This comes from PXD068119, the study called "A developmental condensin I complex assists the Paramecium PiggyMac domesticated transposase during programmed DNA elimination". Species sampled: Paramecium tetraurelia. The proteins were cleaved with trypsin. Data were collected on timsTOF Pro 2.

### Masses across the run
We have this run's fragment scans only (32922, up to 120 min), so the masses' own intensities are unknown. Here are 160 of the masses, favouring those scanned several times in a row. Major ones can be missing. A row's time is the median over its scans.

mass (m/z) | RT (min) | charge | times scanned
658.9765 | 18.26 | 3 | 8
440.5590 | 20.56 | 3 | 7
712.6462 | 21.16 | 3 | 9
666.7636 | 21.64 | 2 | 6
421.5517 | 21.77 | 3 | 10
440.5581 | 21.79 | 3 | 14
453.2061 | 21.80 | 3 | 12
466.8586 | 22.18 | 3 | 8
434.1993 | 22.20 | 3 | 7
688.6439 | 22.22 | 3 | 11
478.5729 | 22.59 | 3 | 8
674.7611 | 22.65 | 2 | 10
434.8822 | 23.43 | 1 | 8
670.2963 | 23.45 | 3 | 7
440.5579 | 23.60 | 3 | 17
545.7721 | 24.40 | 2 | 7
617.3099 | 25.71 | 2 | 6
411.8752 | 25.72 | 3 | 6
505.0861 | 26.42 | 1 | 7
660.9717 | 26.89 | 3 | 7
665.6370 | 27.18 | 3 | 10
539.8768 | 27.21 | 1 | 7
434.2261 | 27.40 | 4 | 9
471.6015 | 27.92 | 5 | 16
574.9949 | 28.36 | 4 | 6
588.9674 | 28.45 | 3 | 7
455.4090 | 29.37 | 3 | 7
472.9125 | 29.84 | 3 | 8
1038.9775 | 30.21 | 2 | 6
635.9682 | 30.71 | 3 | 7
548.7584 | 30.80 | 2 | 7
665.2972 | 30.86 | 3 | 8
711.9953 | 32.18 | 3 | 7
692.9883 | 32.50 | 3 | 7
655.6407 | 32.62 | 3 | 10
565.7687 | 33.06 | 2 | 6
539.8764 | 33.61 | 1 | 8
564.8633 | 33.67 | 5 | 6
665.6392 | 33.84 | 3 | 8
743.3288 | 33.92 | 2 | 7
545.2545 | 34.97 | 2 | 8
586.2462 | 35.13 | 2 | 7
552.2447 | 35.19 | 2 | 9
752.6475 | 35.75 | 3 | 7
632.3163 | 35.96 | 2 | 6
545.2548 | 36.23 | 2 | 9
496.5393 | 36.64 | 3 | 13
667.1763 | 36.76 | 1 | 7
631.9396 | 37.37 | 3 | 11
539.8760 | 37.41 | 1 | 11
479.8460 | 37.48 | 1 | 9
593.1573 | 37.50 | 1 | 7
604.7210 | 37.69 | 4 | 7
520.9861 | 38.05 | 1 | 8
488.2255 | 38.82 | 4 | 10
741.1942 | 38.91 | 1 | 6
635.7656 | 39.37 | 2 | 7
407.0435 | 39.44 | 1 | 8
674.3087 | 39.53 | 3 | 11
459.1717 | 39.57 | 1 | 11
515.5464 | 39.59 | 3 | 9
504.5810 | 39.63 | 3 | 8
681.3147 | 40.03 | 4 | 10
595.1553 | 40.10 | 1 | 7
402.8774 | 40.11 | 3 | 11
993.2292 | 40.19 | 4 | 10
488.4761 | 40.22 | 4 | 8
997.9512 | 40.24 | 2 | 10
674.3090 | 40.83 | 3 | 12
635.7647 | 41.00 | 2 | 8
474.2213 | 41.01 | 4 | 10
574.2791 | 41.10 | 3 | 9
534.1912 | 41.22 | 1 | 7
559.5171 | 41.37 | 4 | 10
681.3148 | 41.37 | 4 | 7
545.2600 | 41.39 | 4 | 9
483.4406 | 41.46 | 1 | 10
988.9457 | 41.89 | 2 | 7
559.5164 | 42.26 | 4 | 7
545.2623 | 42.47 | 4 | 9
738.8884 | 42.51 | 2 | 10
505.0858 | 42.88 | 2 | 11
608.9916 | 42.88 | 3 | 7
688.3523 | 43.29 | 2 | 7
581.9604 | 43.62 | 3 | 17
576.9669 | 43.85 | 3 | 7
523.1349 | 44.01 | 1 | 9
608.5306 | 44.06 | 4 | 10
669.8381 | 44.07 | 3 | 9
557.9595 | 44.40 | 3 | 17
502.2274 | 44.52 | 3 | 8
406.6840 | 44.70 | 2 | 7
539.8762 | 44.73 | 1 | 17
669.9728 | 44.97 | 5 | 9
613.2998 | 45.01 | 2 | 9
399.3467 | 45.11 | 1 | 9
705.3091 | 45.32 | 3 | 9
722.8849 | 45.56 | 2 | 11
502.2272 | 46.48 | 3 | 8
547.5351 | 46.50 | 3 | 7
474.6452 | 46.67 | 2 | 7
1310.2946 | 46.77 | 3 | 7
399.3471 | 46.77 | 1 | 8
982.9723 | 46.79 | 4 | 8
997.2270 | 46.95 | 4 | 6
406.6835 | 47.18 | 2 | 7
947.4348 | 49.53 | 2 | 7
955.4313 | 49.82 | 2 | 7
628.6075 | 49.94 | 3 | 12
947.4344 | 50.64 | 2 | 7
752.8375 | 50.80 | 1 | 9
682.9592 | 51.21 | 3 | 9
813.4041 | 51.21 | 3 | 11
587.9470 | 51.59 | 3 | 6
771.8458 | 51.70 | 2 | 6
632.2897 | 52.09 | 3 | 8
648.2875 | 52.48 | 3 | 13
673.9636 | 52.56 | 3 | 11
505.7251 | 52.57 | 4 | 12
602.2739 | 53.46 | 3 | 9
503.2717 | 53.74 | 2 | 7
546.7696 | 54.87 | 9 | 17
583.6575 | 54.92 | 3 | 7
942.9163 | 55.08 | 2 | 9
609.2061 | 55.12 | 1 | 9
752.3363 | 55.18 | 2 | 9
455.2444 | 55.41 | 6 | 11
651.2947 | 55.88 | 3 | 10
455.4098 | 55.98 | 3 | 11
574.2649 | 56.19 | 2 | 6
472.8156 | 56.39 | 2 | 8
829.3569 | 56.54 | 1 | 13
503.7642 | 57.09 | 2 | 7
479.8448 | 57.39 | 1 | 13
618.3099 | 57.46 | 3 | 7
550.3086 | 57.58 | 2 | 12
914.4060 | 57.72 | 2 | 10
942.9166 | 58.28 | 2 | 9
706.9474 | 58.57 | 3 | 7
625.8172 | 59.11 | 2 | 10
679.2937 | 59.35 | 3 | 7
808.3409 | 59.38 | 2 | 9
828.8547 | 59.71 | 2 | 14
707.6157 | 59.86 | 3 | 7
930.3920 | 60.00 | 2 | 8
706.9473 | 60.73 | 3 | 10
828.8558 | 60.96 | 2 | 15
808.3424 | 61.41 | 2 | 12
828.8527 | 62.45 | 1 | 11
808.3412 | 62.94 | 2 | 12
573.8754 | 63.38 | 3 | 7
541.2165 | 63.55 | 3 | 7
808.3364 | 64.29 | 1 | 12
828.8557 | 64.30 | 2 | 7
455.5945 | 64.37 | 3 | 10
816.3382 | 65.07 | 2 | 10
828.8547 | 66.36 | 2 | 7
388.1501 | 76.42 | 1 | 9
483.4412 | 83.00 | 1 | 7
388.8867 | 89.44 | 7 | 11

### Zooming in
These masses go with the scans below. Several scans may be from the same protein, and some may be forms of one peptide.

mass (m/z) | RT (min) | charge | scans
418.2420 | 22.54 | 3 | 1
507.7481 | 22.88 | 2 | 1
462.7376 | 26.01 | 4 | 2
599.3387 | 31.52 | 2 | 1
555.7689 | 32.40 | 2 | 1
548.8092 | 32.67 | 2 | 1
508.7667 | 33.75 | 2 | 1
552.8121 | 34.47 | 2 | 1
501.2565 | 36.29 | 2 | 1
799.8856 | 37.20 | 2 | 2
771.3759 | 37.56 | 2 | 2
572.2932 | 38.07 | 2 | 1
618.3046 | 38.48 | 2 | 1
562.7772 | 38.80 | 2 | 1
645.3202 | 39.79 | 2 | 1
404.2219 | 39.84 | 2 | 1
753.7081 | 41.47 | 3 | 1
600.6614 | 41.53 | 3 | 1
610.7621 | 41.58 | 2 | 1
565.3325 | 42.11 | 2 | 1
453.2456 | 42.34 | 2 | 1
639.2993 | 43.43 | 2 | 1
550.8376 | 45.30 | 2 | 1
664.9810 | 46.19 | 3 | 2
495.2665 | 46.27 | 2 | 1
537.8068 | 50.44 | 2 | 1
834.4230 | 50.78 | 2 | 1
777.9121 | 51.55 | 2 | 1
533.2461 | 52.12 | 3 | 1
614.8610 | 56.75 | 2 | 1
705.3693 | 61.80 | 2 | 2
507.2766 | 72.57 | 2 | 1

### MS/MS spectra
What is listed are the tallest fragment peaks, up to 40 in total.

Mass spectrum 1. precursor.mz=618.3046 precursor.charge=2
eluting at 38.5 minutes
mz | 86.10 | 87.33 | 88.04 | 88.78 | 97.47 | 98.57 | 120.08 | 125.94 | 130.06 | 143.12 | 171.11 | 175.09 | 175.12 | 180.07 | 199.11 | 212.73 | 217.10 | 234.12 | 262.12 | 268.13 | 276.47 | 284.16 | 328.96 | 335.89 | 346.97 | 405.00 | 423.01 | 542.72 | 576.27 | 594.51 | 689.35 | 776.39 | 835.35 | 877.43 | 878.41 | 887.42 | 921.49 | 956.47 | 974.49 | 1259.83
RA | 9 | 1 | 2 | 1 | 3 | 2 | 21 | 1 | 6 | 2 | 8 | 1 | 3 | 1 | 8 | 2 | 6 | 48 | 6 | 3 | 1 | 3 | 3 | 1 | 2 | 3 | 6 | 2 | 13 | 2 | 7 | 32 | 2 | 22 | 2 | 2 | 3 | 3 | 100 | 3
Likeliest peptide: NFPTSLTNGER
Reliability: 0.99
Source protein: DUF6815 domain-containing protein (GSPATT00015466001, A0DC22)
Identified fragments: 86.10 L/I immonium, 120.08 F immonium, 171.11 int(PT-CO), 175.12 y1, 199.11 int(PT), 234.12 a2, 262.12 b2, 576.27 y5, 689.35 y6, 776.39 y7, 877.43 y8, 956.47 y9-H2O, 974.49 y9

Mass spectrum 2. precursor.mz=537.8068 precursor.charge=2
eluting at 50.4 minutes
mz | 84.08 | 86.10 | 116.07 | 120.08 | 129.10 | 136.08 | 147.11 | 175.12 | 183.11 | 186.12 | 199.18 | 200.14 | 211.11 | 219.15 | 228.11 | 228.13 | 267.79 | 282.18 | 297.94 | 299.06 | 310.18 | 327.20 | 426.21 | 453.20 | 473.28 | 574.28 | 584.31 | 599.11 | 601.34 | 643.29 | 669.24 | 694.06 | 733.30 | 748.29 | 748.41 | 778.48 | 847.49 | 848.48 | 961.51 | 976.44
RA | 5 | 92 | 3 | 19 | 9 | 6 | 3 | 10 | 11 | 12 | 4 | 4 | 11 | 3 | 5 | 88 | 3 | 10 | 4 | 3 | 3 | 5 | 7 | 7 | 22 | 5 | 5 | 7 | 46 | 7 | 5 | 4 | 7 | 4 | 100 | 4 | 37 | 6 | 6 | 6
Likeliest peptide: LNVFQANLR
Reliability: 0.99
Source protein: Uncharacterized protein (GSPATT00021903001, A0E0B8)
Identified fragments: 86.10 L/I immonium, 120.08 F immonium, 175.12 y1, 200.14 a2, 211.11 b2-NH3, 228.13 b2, 310.18 b3-NH3, 327.20 b3, 473.28 y4, 584.31 b5-H2O, 601.34 y5, 748.41 y6

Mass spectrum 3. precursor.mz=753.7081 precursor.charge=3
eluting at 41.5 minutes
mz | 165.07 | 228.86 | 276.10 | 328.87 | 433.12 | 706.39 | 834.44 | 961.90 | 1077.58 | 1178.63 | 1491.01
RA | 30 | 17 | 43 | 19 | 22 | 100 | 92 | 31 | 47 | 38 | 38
Likeliest peptide: M(+15.99)QTSKPGSFTTSGVQAFNQVK
Reliability: 0.90
Source protein: Uncharacterized protein (GSPATT00024660001, A0E9G2)
Identified fragments: 276.10 b2, 706.39 y6, 834.44 y7, 1077.58 y10, 1178.63 y11

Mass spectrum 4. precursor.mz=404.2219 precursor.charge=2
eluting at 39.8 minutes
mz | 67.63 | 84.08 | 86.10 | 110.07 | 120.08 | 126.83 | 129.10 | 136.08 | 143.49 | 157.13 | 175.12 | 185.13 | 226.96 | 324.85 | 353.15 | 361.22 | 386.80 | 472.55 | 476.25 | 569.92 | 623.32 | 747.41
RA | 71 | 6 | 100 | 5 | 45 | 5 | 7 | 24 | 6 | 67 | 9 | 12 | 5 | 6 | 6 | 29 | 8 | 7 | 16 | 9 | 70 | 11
Likeliest peptide: ALFDSVR
Reliability: 0.80
Source protein: Aminopeptidase (GSPATT00019968001, A0DTA8), if the peptide is right
Identified fragments: 86.10 L/I immonium, 120.08 F immonium, 157.13 a2, 175.12 y1, 185.13 b2, 361.22 y3, 476.25 y4, 623.32 y5

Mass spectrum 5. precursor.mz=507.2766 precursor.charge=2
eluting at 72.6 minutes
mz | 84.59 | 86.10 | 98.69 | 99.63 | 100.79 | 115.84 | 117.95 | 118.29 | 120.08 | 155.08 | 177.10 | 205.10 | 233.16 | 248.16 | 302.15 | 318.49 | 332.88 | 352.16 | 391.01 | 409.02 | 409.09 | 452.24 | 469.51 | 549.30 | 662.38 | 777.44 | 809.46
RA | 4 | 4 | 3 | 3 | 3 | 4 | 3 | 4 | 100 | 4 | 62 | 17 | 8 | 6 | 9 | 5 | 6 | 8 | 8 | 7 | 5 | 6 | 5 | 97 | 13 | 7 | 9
Likeliest peptide: GFFLPGFTK
Reliability: 0.99
Source protein: 4-hydroxyphenylpyruvate dioxygenase (GSPATT00003696001, A0E6B4)
Identified fragments: 86.10 L/I immonium, 120.08 F immonium, 155.08 int(PG), 177.10 a2, 205.10 b2, 248.16 y2, 302.15 int(PGF), 352.16 b3, 452.24 y4, 549.30 y5, 662.38 y6, 809.46 y7

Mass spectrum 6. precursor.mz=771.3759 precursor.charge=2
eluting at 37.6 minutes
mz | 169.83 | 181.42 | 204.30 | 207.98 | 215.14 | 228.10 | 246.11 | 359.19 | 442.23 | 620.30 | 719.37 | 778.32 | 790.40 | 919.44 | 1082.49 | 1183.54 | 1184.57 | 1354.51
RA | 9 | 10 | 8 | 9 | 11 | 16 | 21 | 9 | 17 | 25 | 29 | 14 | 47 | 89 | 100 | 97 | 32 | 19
Likeliest peptide: SGTLTYEAVDQTTR
Reliability: 0.99
Source protein: Succinate--CoA ligase [ADP-forming] subunit alpha, mitochondrial (GSPATT00001403001, A0CWN3)
Identified fragments: 215.14 int(TL), 228.10 b3-H2O, 246.11 b3, 359.19 b4, 442.23 b5-H2O, 620.30 y5, 719.37 y6, 790.40 y7, 919.44 y8, 1082.49 y9, 1183.54 y10

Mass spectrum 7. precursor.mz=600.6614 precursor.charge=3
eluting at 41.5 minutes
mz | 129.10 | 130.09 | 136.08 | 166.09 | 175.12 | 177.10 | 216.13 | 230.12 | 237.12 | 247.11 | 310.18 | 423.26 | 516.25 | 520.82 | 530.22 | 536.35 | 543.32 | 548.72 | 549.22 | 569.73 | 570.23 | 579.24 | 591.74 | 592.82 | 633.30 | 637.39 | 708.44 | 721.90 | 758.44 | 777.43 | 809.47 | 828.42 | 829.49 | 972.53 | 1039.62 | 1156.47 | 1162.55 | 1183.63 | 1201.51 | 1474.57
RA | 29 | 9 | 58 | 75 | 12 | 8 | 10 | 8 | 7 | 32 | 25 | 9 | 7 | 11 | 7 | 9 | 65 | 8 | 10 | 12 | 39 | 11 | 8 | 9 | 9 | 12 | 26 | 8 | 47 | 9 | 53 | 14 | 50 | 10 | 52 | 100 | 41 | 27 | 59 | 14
Likeliest peptide: VM(+15.99)LGETNPLASKPGTIR
Reliability: 0.90
Source protein: Nucleoside diphosphate kinase (GSPATT00001168001, A0CVZ9)
Identified fragments: 175.12 y1, 247.11 b2, 543.32 y5, 758.44 y7, 777.43 y15(2+), 829.49 y8, 1039.62 y10

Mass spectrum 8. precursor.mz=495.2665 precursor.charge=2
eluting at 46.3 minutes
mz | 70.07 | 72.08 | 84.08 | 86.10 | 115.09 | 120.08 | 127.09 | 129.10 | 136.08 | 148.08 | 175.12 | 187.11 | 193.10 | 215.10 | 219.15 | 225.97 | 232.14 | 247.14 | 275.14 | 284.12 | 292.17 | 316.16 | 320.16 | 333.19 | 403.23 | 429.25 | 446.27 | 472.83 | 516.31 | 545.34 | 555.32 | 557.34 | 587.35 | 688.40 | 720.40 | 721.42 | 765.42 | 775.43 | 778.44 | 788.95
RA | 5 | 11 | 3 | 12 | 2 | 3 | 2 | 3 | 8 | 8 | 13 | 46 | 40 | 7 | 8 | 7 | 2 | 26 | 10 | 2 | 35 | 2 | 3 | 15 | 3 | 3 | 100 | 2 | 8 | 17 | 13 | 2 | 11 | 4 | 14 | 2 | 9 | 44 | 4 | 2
Likeliest peptide: DVSTAILDR
Reliability: 0.99
Source protein: Uncharacterized protein (GSPATT00021903001, A0E0B8)
Identified fragments: 72.08 V immonium, 86.10 L/I immonium, 175.12 y1, 187.11 a2, 215.10 b2, 284.12 b3-H2O, 403.23 y3, 516.31 y4, 587.35 y5, 688.40 y6, 775.43 y7

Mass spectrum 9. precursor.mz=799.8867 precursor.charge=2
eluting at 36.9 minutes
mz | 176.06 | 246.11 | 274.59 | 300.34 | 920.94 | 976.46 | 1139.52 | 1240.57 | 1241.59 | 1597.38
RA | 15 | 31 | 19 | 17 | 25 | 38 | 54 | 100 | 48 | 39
Likeliest peptide: SGTLTYEAVD(+57.02)QTTR
Reliability: 0.20
Other contenders: SGTLTYE(+57.02)AVDQTTR (0.15)
The peaks do not settle the modification site.
Source protein: Succinate--CoA ligase [ADP-forming] subunit alpha, mitochondrial (GSPATT00001403001, A0CWN3), if the peptide is right
Identified fragments, taking the likeliest candidate: 246.11 b3, 976.46 y8, 1139.52 y9, 1240.57 y10

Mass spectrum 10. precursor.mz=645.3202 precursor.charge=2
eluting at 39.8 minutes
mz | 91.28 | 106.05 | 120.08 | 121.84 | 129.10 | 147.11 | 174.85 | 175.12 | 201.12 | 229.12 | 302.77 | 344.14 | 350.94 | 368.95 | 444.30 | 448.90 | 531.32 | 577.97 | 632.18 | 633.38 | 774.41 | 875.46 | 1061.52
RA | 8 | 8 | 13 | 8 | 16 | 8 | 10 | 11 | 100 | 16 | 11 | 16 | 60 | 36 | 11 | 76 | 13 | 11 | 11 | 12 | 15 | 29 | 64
Likeliest peptide: DIDATNESIGVR
Reliability: 0.99
Source protein: Rab_B70 protein (rab_B70, Q3SDH3)
Identified fragments: 175.12 y1, 201.12 a2, 229.12 b2, 344.14 b3, 444.30 y4, 531.32 y5, 774.41 y7, 875.46 y8, 1061.52 y10

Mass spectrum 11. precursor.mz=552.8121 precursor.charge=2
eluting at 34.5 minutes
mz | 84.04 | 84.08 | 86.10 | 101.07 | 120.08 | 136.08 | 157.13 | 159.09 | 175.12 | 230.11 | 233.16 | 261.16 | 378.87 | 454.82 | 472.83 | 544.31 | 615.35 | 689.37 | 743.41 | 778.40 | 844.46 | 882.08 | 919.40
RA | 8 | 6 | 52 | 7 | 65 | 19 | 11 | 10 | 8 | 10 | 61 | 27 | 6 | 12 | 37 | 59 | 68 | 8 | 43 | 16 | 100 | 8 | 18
Likeliest peptide: FLTQAGAIQR
Reliability: 0.99
Source protein: Aminopeptidase (GSPATT00019968001, A0DTA8)
Identified fragments: 84.04 Q-NH3 immonium, 86.10 L/I immonium, 101.07 Q immonium, 120.08 F immonium, 175.12 y1, 230.11 int(TQ), 233.16 a2, 261.16 b2, 544.31 y5, 615.35 y6, 689.37 b7, 743.41 y7, 844.46 y8

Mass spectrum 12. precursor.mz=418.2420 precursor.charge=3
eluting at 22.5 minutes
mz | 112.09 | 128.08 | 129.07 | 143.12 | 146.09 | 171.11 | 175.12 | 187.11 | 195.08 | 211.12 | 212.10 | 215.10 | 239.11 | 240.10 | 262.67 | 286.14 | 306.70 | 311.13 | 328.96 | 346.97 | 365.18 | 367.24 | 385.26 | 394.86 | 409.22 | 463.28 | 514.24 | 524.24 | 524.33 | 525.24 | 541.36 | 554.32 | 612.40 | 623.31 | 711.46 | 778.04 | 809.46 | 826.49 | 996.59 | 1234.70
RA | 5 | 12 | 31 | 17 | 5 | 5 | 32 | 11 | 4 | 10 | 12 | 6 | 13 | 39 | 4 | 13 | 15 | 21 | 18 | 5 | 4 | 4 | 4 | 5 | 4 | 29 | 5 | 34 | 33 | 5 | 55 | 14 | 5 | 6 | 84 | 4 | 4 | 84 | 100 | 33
Likeliest peptide: QQAVDVAPIRR
Reliability: 0.99
Source protein: Chromosome undetermined scaffold_171, whole genome shotgun sequence (GSPATT00019317001, A0CEI7)
Identified fragments: 112.09 R-NH3 immonium, 143.12 int(AV-CO), 171.11 int(AV), 175.12 y1, 187.11 int(VD-CO), 215.10 int(VD), 239.11 b2-H2O, 240.10 b2-NH3, 262.67 y4-NH3(2+), 286.14 int(AVD), 306.70 y5(2+), 311.13 b3-NH3, 367.24 int(PIR), 409.22 b4-H2O, 463.28 y8(2+), 524.24 b5-H2O, 524.33 y4-NH3, 541.36 y4, 554.32 y10-NH3(2+), 612.40 y5, 623.31 b6-H2O, 711.46 y6, 809.46 y7-NH3, 826.49 y7, 996.59 y9

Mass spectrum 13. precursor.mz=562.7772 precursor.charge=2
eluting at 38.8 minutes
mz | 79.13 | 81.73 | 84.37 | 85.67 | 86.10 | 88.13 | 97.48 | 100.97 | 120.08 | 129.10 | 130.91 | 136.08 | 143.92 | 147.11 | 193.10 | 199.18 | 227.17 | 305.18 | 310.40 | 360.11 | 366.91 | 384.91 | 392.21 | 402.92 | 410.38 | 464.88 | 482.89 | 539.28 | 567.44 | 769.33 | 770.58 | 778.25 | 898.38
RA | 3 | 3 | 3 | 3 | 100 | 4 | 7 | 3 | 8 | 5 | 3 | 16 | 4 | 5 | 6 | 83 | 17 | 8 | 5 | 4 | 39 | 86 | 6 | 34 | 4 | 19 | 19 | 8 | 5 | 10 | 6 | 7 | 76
Likeliest peptide: LIEDDFSTGK
Reliability: 0.99
Source protein: a variant or close relative of Chromosome undetermined scaffold_52, whole genome shotgun sequence (KdC1, Q3SE02)
Identified fragments: 86.10 L/I immonium, 120.08 F immonium, 129.10 y1-H2O, 147.11 y1, 199.18 a2, 227.17 b2, 305.18 y3, 392.21 y4, 539.28 y5, 769.33 y7, 898.38 y8

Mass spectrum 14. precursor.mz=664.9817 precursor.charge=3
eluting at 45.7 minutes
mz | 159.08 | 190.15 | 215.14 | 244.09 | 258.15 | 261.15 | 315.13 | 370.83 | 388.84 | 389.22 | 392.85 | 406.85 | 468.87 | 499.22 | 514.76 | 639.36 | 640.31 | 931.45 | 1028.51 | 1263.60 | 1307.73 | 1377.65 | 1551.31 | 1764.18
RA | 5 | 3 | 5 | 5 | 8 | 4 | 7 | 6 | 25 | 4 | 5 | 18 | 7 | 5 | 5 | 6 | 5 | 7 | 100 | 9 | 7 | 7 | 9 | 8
Likeliest peptide: N(+0.98)GLTTQDAYPYEHIQNK
Reliability: 0.85
Source protein: cathepsin L (GSPATT00008837001, A0CNM8)
Identified fragments: 215.14 int(LT), 244.09 int(QD), 258.15 a3, 261.15 y2, 315.13 int(QDA), 389.22 y3, 514.76 y8(2+), 639.36 y5, 640.31 int(PYEHI), 931.45 y7, 1028.51 y8, 1377.65 y11

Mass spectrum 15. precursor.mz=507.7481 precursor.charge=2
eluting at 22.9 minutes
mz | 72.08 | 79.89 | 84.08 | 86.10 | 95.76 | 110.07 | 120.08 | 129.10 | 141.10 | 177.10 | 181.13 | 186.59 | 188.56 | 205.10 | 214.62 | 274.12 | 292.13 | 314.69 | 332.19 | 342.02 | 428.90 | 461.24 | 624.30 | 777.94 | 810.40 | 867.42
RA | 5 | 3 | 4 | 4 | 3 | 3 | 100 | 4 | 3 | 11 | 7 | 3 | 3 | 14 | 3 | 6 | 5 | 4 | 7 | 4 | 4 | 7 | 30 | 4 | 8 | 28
Likeliest peptide: FGSVYEGQK
Reliability: 0.99
Source protein: Chromosome undetermined scaffold_52, whole genome shotgun sequence (KdC1, Q3SE02)
Identified fragments: 72.08 V immonium, 84.08 K-NH3 immonium, 120.08 F immonium, 129.10 y1-H2O, 177.10 a2, 205.10 b2, 274.12 b3-H2O, 292.13 b3, 332.19 y3, 461.24 y4, 624.30 y5, 810.40 y7, 867.42 y8

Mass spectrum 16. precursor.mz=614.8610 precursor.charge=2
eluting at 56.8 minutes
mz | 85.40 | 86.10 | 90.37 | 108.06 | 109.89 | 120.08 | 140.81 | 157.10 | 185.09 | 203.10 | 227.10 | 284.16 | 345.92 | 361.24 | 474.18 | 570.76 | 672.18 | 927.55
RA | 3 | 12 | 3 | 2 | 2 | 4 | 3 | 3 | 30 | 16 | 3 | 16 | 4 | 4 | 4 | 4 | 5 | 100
Likeliest peptide: TTVPENLITLK
Reliability: 0.75
Source protein: Aminopeptidase (GSPATT00019968001, A0DTA8), if the peptide is right
Identified fragments: 86.10 L/I immonium, 185.09 b2-H2O, 203.10 b2, 227.10 int(PE), 284.16 b3-H2O, 361.24 y3, 927.55 y8

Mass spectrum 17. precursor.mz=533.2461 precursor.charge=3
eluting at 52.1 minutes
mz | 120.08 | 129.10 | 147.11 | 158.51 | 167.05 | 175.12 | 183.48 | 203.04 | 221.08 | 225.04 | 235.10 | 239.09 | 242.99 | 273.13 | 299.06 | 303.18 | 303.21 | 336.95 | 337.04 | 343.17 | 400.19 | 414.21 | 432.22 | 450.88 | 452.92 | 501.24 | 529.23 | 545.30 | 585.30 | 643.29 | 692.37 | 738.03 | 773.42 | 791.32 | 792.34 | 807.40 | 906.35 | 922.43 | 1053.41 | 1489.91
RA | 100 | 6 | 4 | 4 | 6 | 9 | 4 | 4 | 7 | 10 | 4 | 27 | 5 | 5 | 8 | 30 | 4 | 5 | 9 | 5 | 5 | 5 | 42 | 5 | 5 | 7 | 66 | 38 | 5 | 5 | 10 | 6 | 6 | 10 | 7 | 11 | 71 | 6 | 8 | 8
Likeliest peptide: RADGEFDDFLEQR
Reliability: 0.99
Source protein: Uncharacterized protein (GSPATT00007730001, A0CIH8)
Identified fragments: 175.12 y1, 303.18 y2, 343.17 b3, 400.19 b4, 414.21 y3-H2O, 432.22 y3, 501.24 a5, 529.23 b5, 545.30 y4, 692.37 y5, 791.32 b7, 807.40 y6, 906.35 b8, 922.43 y7, 1053.41 b9

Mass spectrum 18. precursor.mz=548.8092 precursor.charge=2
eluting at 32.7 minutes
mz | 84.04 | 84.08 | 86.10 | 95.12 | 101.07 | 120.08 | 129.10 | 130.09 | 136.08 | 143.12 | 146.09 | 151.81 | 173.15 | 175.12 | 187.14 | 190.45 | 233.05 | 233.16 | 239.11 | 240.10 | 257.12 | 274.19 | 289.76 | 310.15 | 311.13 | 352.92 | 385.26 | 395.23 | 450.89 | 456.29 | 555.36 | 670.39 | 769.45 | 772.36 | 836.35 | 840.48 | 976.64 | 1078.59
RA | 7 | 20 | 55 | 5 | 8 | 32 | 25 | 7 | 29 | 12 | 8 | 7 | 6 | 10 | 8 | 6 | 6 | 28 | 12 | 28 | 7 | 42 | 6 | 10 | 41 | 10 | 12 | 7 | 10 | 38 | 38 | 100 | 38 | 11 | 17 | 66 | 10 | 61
Against scan 12, the neutral mass is about 156.10 Da lighter. The peaks in common include scan 12's y1. Moved by the same mass: scan 12's y4 to 385.26 (y3 here), y5 to 456.29 (y4 here), y6 to 555.36 (y5 here), y7 to 670.39 (y6 here), y9 to 840.48 (y8 here).
Likeliest peptide: QQAVDVAPIR
Reliability: 0.99
Source protein: Chromosome undetermined scaffold_171, whole genome shotgun sequence (GSPATT00019317001, A0CEI7)
Identified fragments: 84.04 Q-NH3 immonium, 86.10 L/I immonium, 101.07 a1, 175.12 y1, 239.11 b2-H2O, 240.10 b2-NH3, 257.12 b2, 310.15 b3-H2O, 311.13 b3-NH3, 385.26 y3, 456.29 y4, 555.36 y5, 670.39 y6, 769.45 y7, 840.48 y8

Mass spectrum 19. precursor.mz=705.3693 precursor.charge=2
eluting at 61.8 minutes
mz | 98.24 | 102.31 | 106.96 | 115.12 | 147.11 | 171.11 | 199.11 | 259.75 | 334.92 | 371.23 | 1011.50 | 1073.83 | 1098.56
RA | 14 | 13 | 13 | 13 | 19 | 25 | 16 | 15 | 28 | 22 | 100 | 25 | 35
Likeliest peptide: TPLSPADTVAYFK
Reliability: 0.90
Source protein: DUF6815 domain-containing protein (GSPATT00015466001, A0DC22)
Identified fragments: 147.11 y1, 171.11 a2, 199.11 b2, 1011.50 y9, 1098.56 y10

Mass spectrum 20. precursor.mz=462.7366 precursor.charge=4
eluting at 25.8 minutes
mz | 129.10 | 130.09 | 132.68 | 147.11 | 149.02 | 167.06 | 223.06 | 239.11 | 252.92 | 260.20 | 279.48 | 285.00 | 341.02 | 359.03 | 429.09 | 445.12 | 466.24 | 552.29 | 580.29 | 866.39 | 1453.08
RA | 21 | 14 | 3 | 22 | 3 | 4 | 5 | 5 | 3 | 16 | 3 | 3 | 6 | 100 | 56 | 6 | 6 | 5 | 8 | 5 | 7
Likeliest peptide: no peptide assigned

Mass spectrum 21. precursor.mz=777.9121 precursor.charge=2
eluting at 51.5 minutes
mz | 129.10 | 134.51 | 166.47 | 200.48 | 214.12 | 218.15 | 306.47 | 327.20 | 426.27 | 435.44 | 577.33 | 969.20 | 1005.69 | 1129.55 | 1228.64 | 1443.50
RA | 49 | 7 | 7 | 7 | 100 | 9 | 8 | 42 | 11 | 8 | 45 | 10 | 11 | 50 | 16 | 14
Likeliest peptide: (+57.02)-VGLVSSTNYPYVAK
Reliability: 0.40
Source protein: Putative cathepsin L 3 (GSPATT00022199001, Q94715), if the peptide is right
Identified fragments: 129.10 a1, 214.12 b2, 218.15 y2, 327.20 b3, 426.27 b4, 577.33 y5, 1129.55 y10, 1228.64 y11

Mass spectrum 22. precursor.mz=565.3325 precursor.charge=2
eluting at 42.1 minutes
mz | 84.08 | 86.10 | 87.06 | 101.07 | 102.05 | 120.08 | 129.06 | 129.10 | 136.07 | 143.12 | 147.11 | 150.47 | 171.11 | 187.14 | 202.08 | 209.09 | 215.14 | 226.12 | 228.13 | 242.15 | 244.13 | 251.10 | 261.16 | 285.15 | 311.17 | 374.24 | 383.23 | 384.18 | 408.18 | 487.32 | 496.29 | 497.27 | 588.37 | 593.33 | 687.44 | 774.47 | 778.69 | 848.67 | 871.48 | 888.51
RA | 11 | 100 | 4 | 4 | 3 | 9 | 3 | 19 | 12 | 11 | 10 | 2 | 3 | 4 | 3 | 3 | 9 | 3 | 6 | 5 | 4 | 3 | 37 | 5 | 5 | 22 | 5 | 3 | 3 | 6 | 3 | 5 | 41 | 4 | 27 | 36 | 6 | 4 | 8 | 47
Likeliest peptide: AGLNSVTIINK
Reliability: 0.99
Source protein: Oxysterol-binding protein (GSPATT00032336001, A0BU87)
Identified fragments: 84.08 K-NH3 immonium, 86.10 L/I immonium, 87.06 N immonium, 101.07 a2, 129.06 b2, 129.10 y1-H2O, 143.12 int(GL-CO), 147.11 y1, 171.11 int(GL), 187.14 int(TI-CO), 202.08 int(NS), 215.14 int(TI), 228.13 int(LN), 242.15 b3, 244.13 y2-NH3, 261.16 y2, 285.15 int(GLN), 374.24 y3, 487.32 y4, 588.37 y5, 687.44 y6, 774.47 y7, 871.48 y8-NH3, 888.51 y8

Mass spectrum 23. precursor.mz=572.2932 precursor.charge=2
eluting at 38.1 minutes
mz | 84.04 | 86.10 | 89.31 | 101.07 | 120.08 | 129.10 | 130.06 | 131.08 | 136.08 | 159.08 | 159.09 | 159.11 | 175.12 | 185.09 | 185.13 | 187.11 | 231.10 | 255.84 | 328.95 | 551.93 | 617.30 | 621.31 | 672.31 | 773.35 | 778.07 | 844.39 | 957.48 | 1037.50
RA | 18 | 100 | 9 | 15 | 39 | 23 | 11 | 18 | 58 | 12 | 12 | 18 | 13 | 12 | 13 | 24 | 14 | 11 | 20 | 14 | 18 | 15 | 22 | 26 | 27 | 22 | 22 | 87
Likeliest peptide: SVLATYGNYR
Reliability: 0.99
Source protein: PAZ and PIWI domain protein (PTIWI13, Q3SE57)
Identified fragments: 86.10 L/I immonium, 136.08 Y immonium, 159.11 a2, 175.12 y1, 185.13 int(LA), 187.11 b2, 672.31 y5, 773.35 y6, 844.39 y7, 957.48 y8

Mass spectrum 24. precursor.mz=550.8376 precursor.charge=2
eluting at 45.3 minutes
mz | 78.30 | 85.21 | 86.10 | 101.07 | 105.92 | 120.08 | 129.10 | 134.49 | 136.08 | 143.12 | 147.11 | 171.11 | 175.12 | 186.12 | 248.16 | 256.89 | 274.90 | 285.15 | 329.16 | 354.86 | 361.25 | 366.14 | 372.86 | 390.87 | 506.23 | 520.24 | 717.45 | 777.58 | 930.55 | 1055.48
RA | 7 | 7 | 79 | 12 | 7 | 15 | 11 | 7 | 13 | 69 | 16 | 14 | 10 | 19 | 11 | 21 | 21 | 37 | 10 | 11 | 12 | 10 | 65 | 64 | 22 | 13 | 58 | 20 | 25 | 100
Likeliest peptide: AVNVGSVIITK
Reliability: 0.95
Source protein: Signal recognition particle 54 kDa protein (GSPATT00038381001, A0CHL2)
Identified fragments: 86.10 L/I immonium, 129.10 y1-H2O, 143.12 a2, 147.11 y1, 171.11 b2, 248.16 y2, 285.15 b3, 361.25 y3, 717.45 y7, 930.55 y9

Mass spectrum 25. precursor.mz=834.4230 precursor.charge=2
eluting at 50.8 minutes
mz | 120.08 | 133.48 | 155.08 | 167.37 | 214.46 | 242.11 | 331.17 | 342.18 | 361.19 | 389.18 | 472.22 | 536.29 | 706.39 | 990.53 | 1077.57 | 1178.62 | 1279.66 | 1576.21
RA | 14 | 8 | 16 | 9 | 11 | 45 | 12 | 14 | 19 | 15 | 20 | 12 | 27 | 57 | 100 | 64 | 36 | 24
Against scan 3, this peptide measures about 591.27 Da lighter. Shared peaks include that scan's y6, y10 and y11.
Likeliest peptide: PGSFTTSGVQAFNQVK
Reliability: 0.90
Source protein: Uncharacterized protein (GSPATT00024660001, A0E9G2)
Identified fragments: 120.08 F immonium, 155.08 b2, 242.11 b3, 361.19 a4, 389.18 b4, 472.22 b5-H2O, 706.39 y6, 990.53 y9, 1077.57 y10, 1178.62 y11, 1279.66 y12

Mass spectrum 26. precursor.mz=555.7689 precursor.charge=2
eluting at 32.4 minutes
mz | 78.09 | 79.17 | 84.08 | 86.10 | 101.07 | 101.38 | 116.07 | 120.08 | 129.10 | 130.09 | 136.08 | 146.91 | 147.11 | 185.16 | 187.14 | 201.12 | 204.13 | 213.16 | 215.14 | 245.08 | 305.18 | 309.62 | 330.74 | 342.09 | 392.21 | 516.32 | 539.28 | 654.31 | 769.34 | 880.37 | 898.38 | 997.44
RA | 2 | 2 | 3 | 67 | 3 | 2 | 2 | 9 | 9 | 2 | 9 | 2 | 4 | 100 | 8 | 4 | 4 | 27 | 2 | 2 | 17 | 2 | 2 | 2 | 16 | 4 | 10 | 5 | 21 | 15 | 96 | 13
Likeliest peptide: LVEDDFSTGK
Reliability: 0.99
Source protein: Chromosome undetermined scaffold_52, whole genome shotgun sequence (KdC1, Q3SE02)
Identified fragments: 84.08 K-NH3 immonium, 86.10 L/I immonium, 120.08 F immonium, 129.10 y1-H2O, 130.09 y1-NH3, 147.11 y1, 185.16 a2, 204.13 y2, 213.16 b2, 245.08 int(ED), 305.18 y3, 392.21 y4, 539.28 y5, 654.31 y6, 769.34 y7, 880.37 y8-H2O, 898.38 y8, 997.44 y9

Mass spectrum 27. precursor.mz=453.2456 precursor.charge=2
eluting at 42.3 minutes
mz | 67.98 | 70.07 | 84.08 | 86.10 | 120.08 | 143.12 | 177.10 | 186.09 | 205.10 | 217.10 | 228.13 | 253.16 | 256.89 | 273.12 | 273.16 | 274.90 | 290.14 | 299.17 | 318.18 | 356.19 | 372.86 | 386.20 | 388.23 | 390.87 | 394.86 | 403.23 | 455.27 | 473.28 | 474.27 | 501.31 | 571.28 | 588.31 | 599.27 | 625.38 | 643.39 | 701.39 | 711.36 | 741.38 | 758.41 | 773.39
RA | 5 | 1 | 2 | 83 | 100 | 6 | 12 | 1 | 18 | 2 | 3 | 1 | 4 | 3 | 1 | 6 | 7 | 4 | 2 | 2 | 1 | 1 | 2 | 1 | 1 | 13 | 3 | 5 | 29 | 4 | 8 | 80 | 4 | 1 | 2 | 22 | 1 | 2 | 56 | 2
Likeliest peptide: FGINAIRD
Reliability: 0.99
Source protein: DUF6815 domain-containing protein (GSPATT00015466001, A0DC22)
Identified fragments: 86.10 L/I immonium, 120.08 F immonium, 177.10 a2, 186.09 int(NA), 205.10 b2, 228.13 int(IN), 273.12 y2-NH3, 290.14 y2, 299.17 int(INA), 318.18 b3, 356.19 int(GINA), 386.20 y3-NH3, 403.23 y3, 455.27 int(NAIR), 474.27 y4, 571.28 y5-NH3, 588.31 y5, 701.39 y6, 741.38 y7-NH3, 758.41 y7

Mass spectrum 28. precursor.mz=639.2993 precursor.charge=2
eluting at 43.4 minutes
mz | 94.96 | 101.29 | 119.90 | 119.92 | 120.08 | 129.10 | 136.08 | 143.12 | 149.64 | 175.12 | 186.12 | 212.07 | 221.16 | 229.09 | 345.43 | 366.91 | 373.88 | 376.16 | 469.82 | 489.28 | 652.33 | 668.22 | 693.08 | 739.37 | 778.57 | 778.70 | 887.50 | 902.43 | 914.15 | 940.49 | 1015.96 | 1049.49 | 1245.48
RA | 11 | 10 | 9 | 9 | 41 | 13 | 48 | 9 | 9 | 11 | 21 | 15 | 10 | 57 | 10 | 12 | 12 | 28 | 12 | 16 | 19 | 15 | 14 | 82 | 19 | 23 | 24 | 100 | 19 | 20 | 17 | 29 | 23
Likeliest peptide: NNFYSYVGGTR
Reliability: 0.99
Source protein: Uncharacterized protein (GSPATT00016573001, A0DFE3)
Identified fragments: 120.08 F immonium, 136.08 Y immonium, 175.12 y1, 212.07 b2-NH3, 229.09 b2, 376.16 b3, 489.28 y5, 652.33 y6, 739.37 y7, 902.43 y8, 1049.49 y9

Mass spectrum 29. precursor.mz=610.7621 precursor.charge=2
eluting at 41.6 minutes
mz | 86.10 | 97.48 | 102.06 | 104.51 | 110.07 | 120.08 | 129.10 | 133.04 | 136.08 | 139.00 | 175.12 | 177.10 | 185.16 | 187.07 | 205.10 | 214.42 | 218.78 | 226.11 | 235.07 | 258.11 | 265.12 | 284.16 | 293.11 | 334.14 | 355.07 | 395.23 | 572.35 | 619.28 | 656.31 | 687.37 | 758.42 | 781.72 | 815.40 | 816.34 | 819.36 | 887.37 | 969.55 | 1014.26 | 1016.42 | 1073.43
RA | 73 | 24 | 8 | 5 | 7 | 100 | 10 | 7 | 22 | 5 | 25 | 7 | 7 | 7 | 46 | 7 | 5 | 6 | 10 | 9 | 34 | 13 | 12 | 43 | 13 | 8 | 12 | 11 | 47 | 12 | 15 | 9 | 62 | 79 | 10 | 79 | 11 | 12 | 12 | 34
Likeliest peptide: FGEAC(+57.02)GNYFR
Reliability: 0.99
Source protein: Aminopeptidase (GSPATT00019968001, A0DTA8)
Identified fragments: 102.06 E immonium, 120.08 F immonium, 133.04 C(cam) immonium, 136.08 Y immonium, 175.12 y1, 177.10 a2, 187.07 int(GE), 205.10 b2, 258.11 int(GEA), 334.14 b3, 656.31 y5, 816.34 y6, 887.37 y7, 1016.42 y8, 1073.43 y9

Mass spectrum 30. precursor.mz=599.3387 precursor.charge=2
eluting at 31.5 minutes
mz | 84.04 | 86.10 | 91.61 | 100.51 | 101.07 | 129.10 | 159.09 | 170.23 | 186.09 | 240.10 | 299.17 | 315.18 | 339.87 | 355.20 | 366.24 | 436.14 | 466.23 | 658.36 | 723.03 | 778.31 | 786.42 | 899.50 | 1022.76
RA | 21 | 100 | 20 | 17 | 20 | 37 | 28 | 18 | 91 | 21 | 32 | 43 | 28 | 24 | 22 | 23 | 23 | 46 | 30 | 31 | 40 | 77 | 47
Likeliest peptide: NALIQQVQQR
Reliability: 0.90
Source protein: malate dehydrogenase (GSPATT00010909001, A0CVC4)
Identified fragments: 84.04 Q-NH3 immonium, 86.10 L/I immonium, 101.07 Q immonium, 186.09 b2, 299.17 b3, 658.36 y5, 786.42 y6, 899.50 y7

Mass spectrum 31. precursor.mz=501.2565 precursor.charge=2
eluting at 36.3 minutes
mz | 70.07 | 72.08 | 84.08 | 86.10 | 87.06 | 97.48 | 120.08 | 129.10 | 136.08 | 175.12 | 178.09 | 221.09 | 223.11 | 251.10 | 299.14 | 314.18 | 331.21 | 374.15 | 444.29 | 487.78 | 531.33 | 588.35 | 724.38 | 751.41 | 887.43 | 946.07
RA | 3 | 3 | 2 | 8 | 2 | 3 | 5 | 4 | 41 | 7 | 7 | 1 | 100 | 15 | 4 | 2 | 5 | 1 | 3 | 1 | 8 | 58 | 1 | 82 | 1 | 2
Likeliest peptide: SYYGSLGVR
Reliability: 0.99
Source protein: RCC1-like domain-containing protein (GSPATT00004347001, A0BCI6)
Identified fragments: 72.08 V immonium, 86.10 L/I immonium, 136.08 Y immonium, 175.12 y1, 221.09 int(YG), 223.11 a2, 251.10 b2, 314.18 y3-NH3, 331.21 y3, 444.29 y4, 531.33 y5, 588.35 y6, 751.41 y7

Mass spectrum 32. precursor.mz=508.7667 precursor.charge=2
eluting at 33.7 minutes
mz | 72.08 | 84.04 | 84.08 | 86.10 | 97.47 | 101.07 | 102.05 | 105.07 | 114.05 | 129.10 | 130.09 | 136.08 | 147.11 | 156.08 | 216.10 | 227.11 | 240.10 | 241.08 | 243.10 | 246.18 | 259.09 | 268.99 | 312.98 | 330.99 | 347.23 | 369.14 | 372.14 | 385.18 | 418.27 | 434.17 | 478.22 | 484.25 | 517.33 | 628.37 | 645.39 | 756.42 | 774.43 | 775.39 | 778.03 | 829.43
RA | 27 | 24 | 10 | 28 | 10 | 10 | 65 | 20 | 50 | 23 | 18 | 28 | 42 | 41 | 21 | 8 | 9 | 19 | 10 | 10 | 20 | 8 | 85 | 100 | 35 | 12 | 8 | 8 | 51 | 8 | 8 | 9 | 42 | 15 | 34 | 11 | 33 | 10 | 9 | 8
Likeliest peptide: (+42.01)-AEEQVATVK
Reliability: 0.99
Source protein: a variant or close relative of Chromosome undetermined scaffold_171, whole genome shotgun sequence (GSPATT00019317001, A0CEI7)
Identified fragments: 72.08 V immonium, 84.04 E-H2O immonium, 84.08 K-NH3 immonium, 101.07 Q immonium, 102.05 E immonium, 114.05 b1, 129.10 y1-H2O, 130.09 y1-NH3, 147.11 y1, 243.10 b2, 246.18 y2, 347.23 y3, 372.14 b3, 418.27 y4, 517.33 y5, 628.37 y6-NH3, 645.39 y6, 756.42 y7-H2O, 774.43 y7

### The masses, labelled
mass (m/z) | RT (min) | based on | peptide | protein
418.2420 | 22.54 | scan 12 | QQAVDVAPIRR | Chromosome undetermined scaffold_171, whole genome shotgun sequence (A0CEI7)
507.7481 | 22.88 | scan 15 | FGSVYEGQK | KdC1
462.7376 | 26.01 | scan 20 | unassigned | -
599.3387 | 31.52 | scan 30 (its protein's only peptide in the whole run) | NALIQQVQQR | malate dehydrogenase (A0CVC4) (rests on one peptide)
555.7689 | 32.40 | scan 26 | LVEDDFSTGK | KdC1
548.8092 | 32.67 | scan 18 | QQAVDVAPIR | Chromosome undetermined scaffold_171, whole genome shotgun sequence (A0CEI7)
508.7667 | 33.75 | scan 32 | (+42.01)-AEEQVATVK | a variant or close relative of Chromosome undetermined scaffold_171, whole genome shotgun sequence (A0CEI7)
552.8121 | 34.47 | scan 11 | FLTQAGAIQR | Aminopeptidase (A0DTA8)
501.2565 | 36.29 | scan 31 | SYYGSLGVR | RCC1-like domain-containing protein (A0BCI6)
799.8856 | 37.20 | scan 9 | SGTLTYEAVD(+57.02)QTTR (only a guess) | Succinate--CoA ligase [ADP-forming] subunit alpha, mitochondrial (A0CWN3), if the peptide is right
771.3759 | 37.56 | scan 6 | SGTLTYEAVDQTTR | Succinate--CoA ligase [ADP-forming] subunit alpha, mitochondrial (A0CWN3)
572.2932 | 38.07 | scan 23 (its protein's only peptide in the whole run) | SVLATYGNYR | PTIWI13 (rests on one peptide)
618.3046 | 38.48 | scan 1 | NFPTSLTNGER | DUF6815 domain-containing protein (A0DC22)
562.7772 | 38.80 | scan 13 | LIEDDFSTGK | a variant or close relative of KdC1
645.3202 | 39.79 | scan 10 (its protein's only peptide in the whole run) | DIDATNESIGVR | Rab_B70 protein (Q3SDH3) (rests on one peptide)
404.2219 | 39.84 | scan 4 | ALFDSVR (uncertain) | Aminopeptidase (A0DTA8), if the peptide is right
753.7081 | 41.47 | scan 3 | M(+15.99)QTSKPGSFTTSGVQAFNQVK | Uncharacterized protein (A0E9G2)
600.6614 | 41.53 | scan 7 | VM(+15.99)LGETNPLASKPGTIR | Nucleoside diphosphate kinase (A0CVZ9)
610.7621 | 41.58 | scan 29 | FGEAC(+57.02)GNYFR | Aminopeptidase (A0DTA8)
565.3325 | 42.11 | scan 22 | AGLNSVTIINK | Oxysterol-binding protein (A0BU87)
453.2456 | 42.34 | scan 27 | FGINAIRD | DUF6815 domain-containing protein (A0DC22)
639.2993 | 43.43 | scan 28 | NNFYSYVGGTR | Uncharacterized protein (A0DFE3)
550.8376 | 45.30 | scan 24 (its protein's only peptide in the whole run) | AVNVGSVIITK | Signal recognition particle 54 kDa protein (A0CHL2) (rests on one peptide)
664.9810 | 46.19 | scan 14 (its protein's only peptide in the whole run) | N(+0.98)GLTTQDAYPYEHIQNK | cathepsin L (A0CNM8) (rests on one peptide)
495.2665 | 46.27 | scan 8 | DVSTAILDR | Uncharacterized protein (A0E0B8)
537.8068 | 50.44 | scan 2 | LNVFQANLR | Uncharacterized protein (A0E0B8)
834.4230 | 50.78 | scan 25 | PGSFTTSGVQAFNQVK | Uncharacterized protein (A0E9G2)
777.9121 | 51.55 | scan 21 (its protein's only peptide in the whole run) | (+57.02)-VGLVSSTNYPYVAK (only a guess) | GSPATT00022199001, if the peptide is right (rests on one peptide)
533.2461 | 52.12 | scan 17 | RADGEFDDFLEQR | Uncharacterized protein (A0CIH8)
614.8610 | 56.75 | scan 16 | TTVPENLITLK (uncertain) | Aminopeptidase (A0DTA8), if the peptide is right
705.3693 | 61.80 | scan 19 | TPLSPADTVAYFK | DUF6815 domain-containing protein (A0DC22)
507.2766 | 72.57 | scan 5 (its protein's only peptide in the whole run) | GFFLPGFTK | 4-hydroxyphenylpyruvate dioxygenase (A0E6B4) (rests on one peptide)

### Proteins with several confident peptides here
- Scans 1, 19 and 27: 3 peptides of DUF6815 domain-containing protein (GSPATT00015466001, A0DC22). These scans cover residues 121-133, 140-150 and 355-362 of its 362 residues.
- Scans 2 and 8: 2 peptides of Uncharacterized protein (GSPATT00021903001, A0E0B8). These scans cover residues 31-39 and 667-675 of its 818 residues.
- Scans 3 and 25: 2 peptides of Uncharacterized protein (GSPATT00024660001, A0E9G2). These scans cover residues 136-156 of its 312 residues.
- Scans 11 and 29: 2 peptides of Aminopeptidase (GSPATT00019968001, A0DTA8). These scans cover residues 65-74 and 498-507 of its 966 residues. Scans 4 and 16 may belong here too.
- Scans 12, 18 and 32: 3 peptides of Chromosome undetermined scaffold_171, whole genome shotgun sequence (GSPATT00019317001, A0CEI7) or of its close relatives.
- Scans 13, 15 and 26: 3 peptides of Chromosome undetermined scaffold_52, whole genome shotgun sequence (KdC1, Q3SE02) or of its close relatives.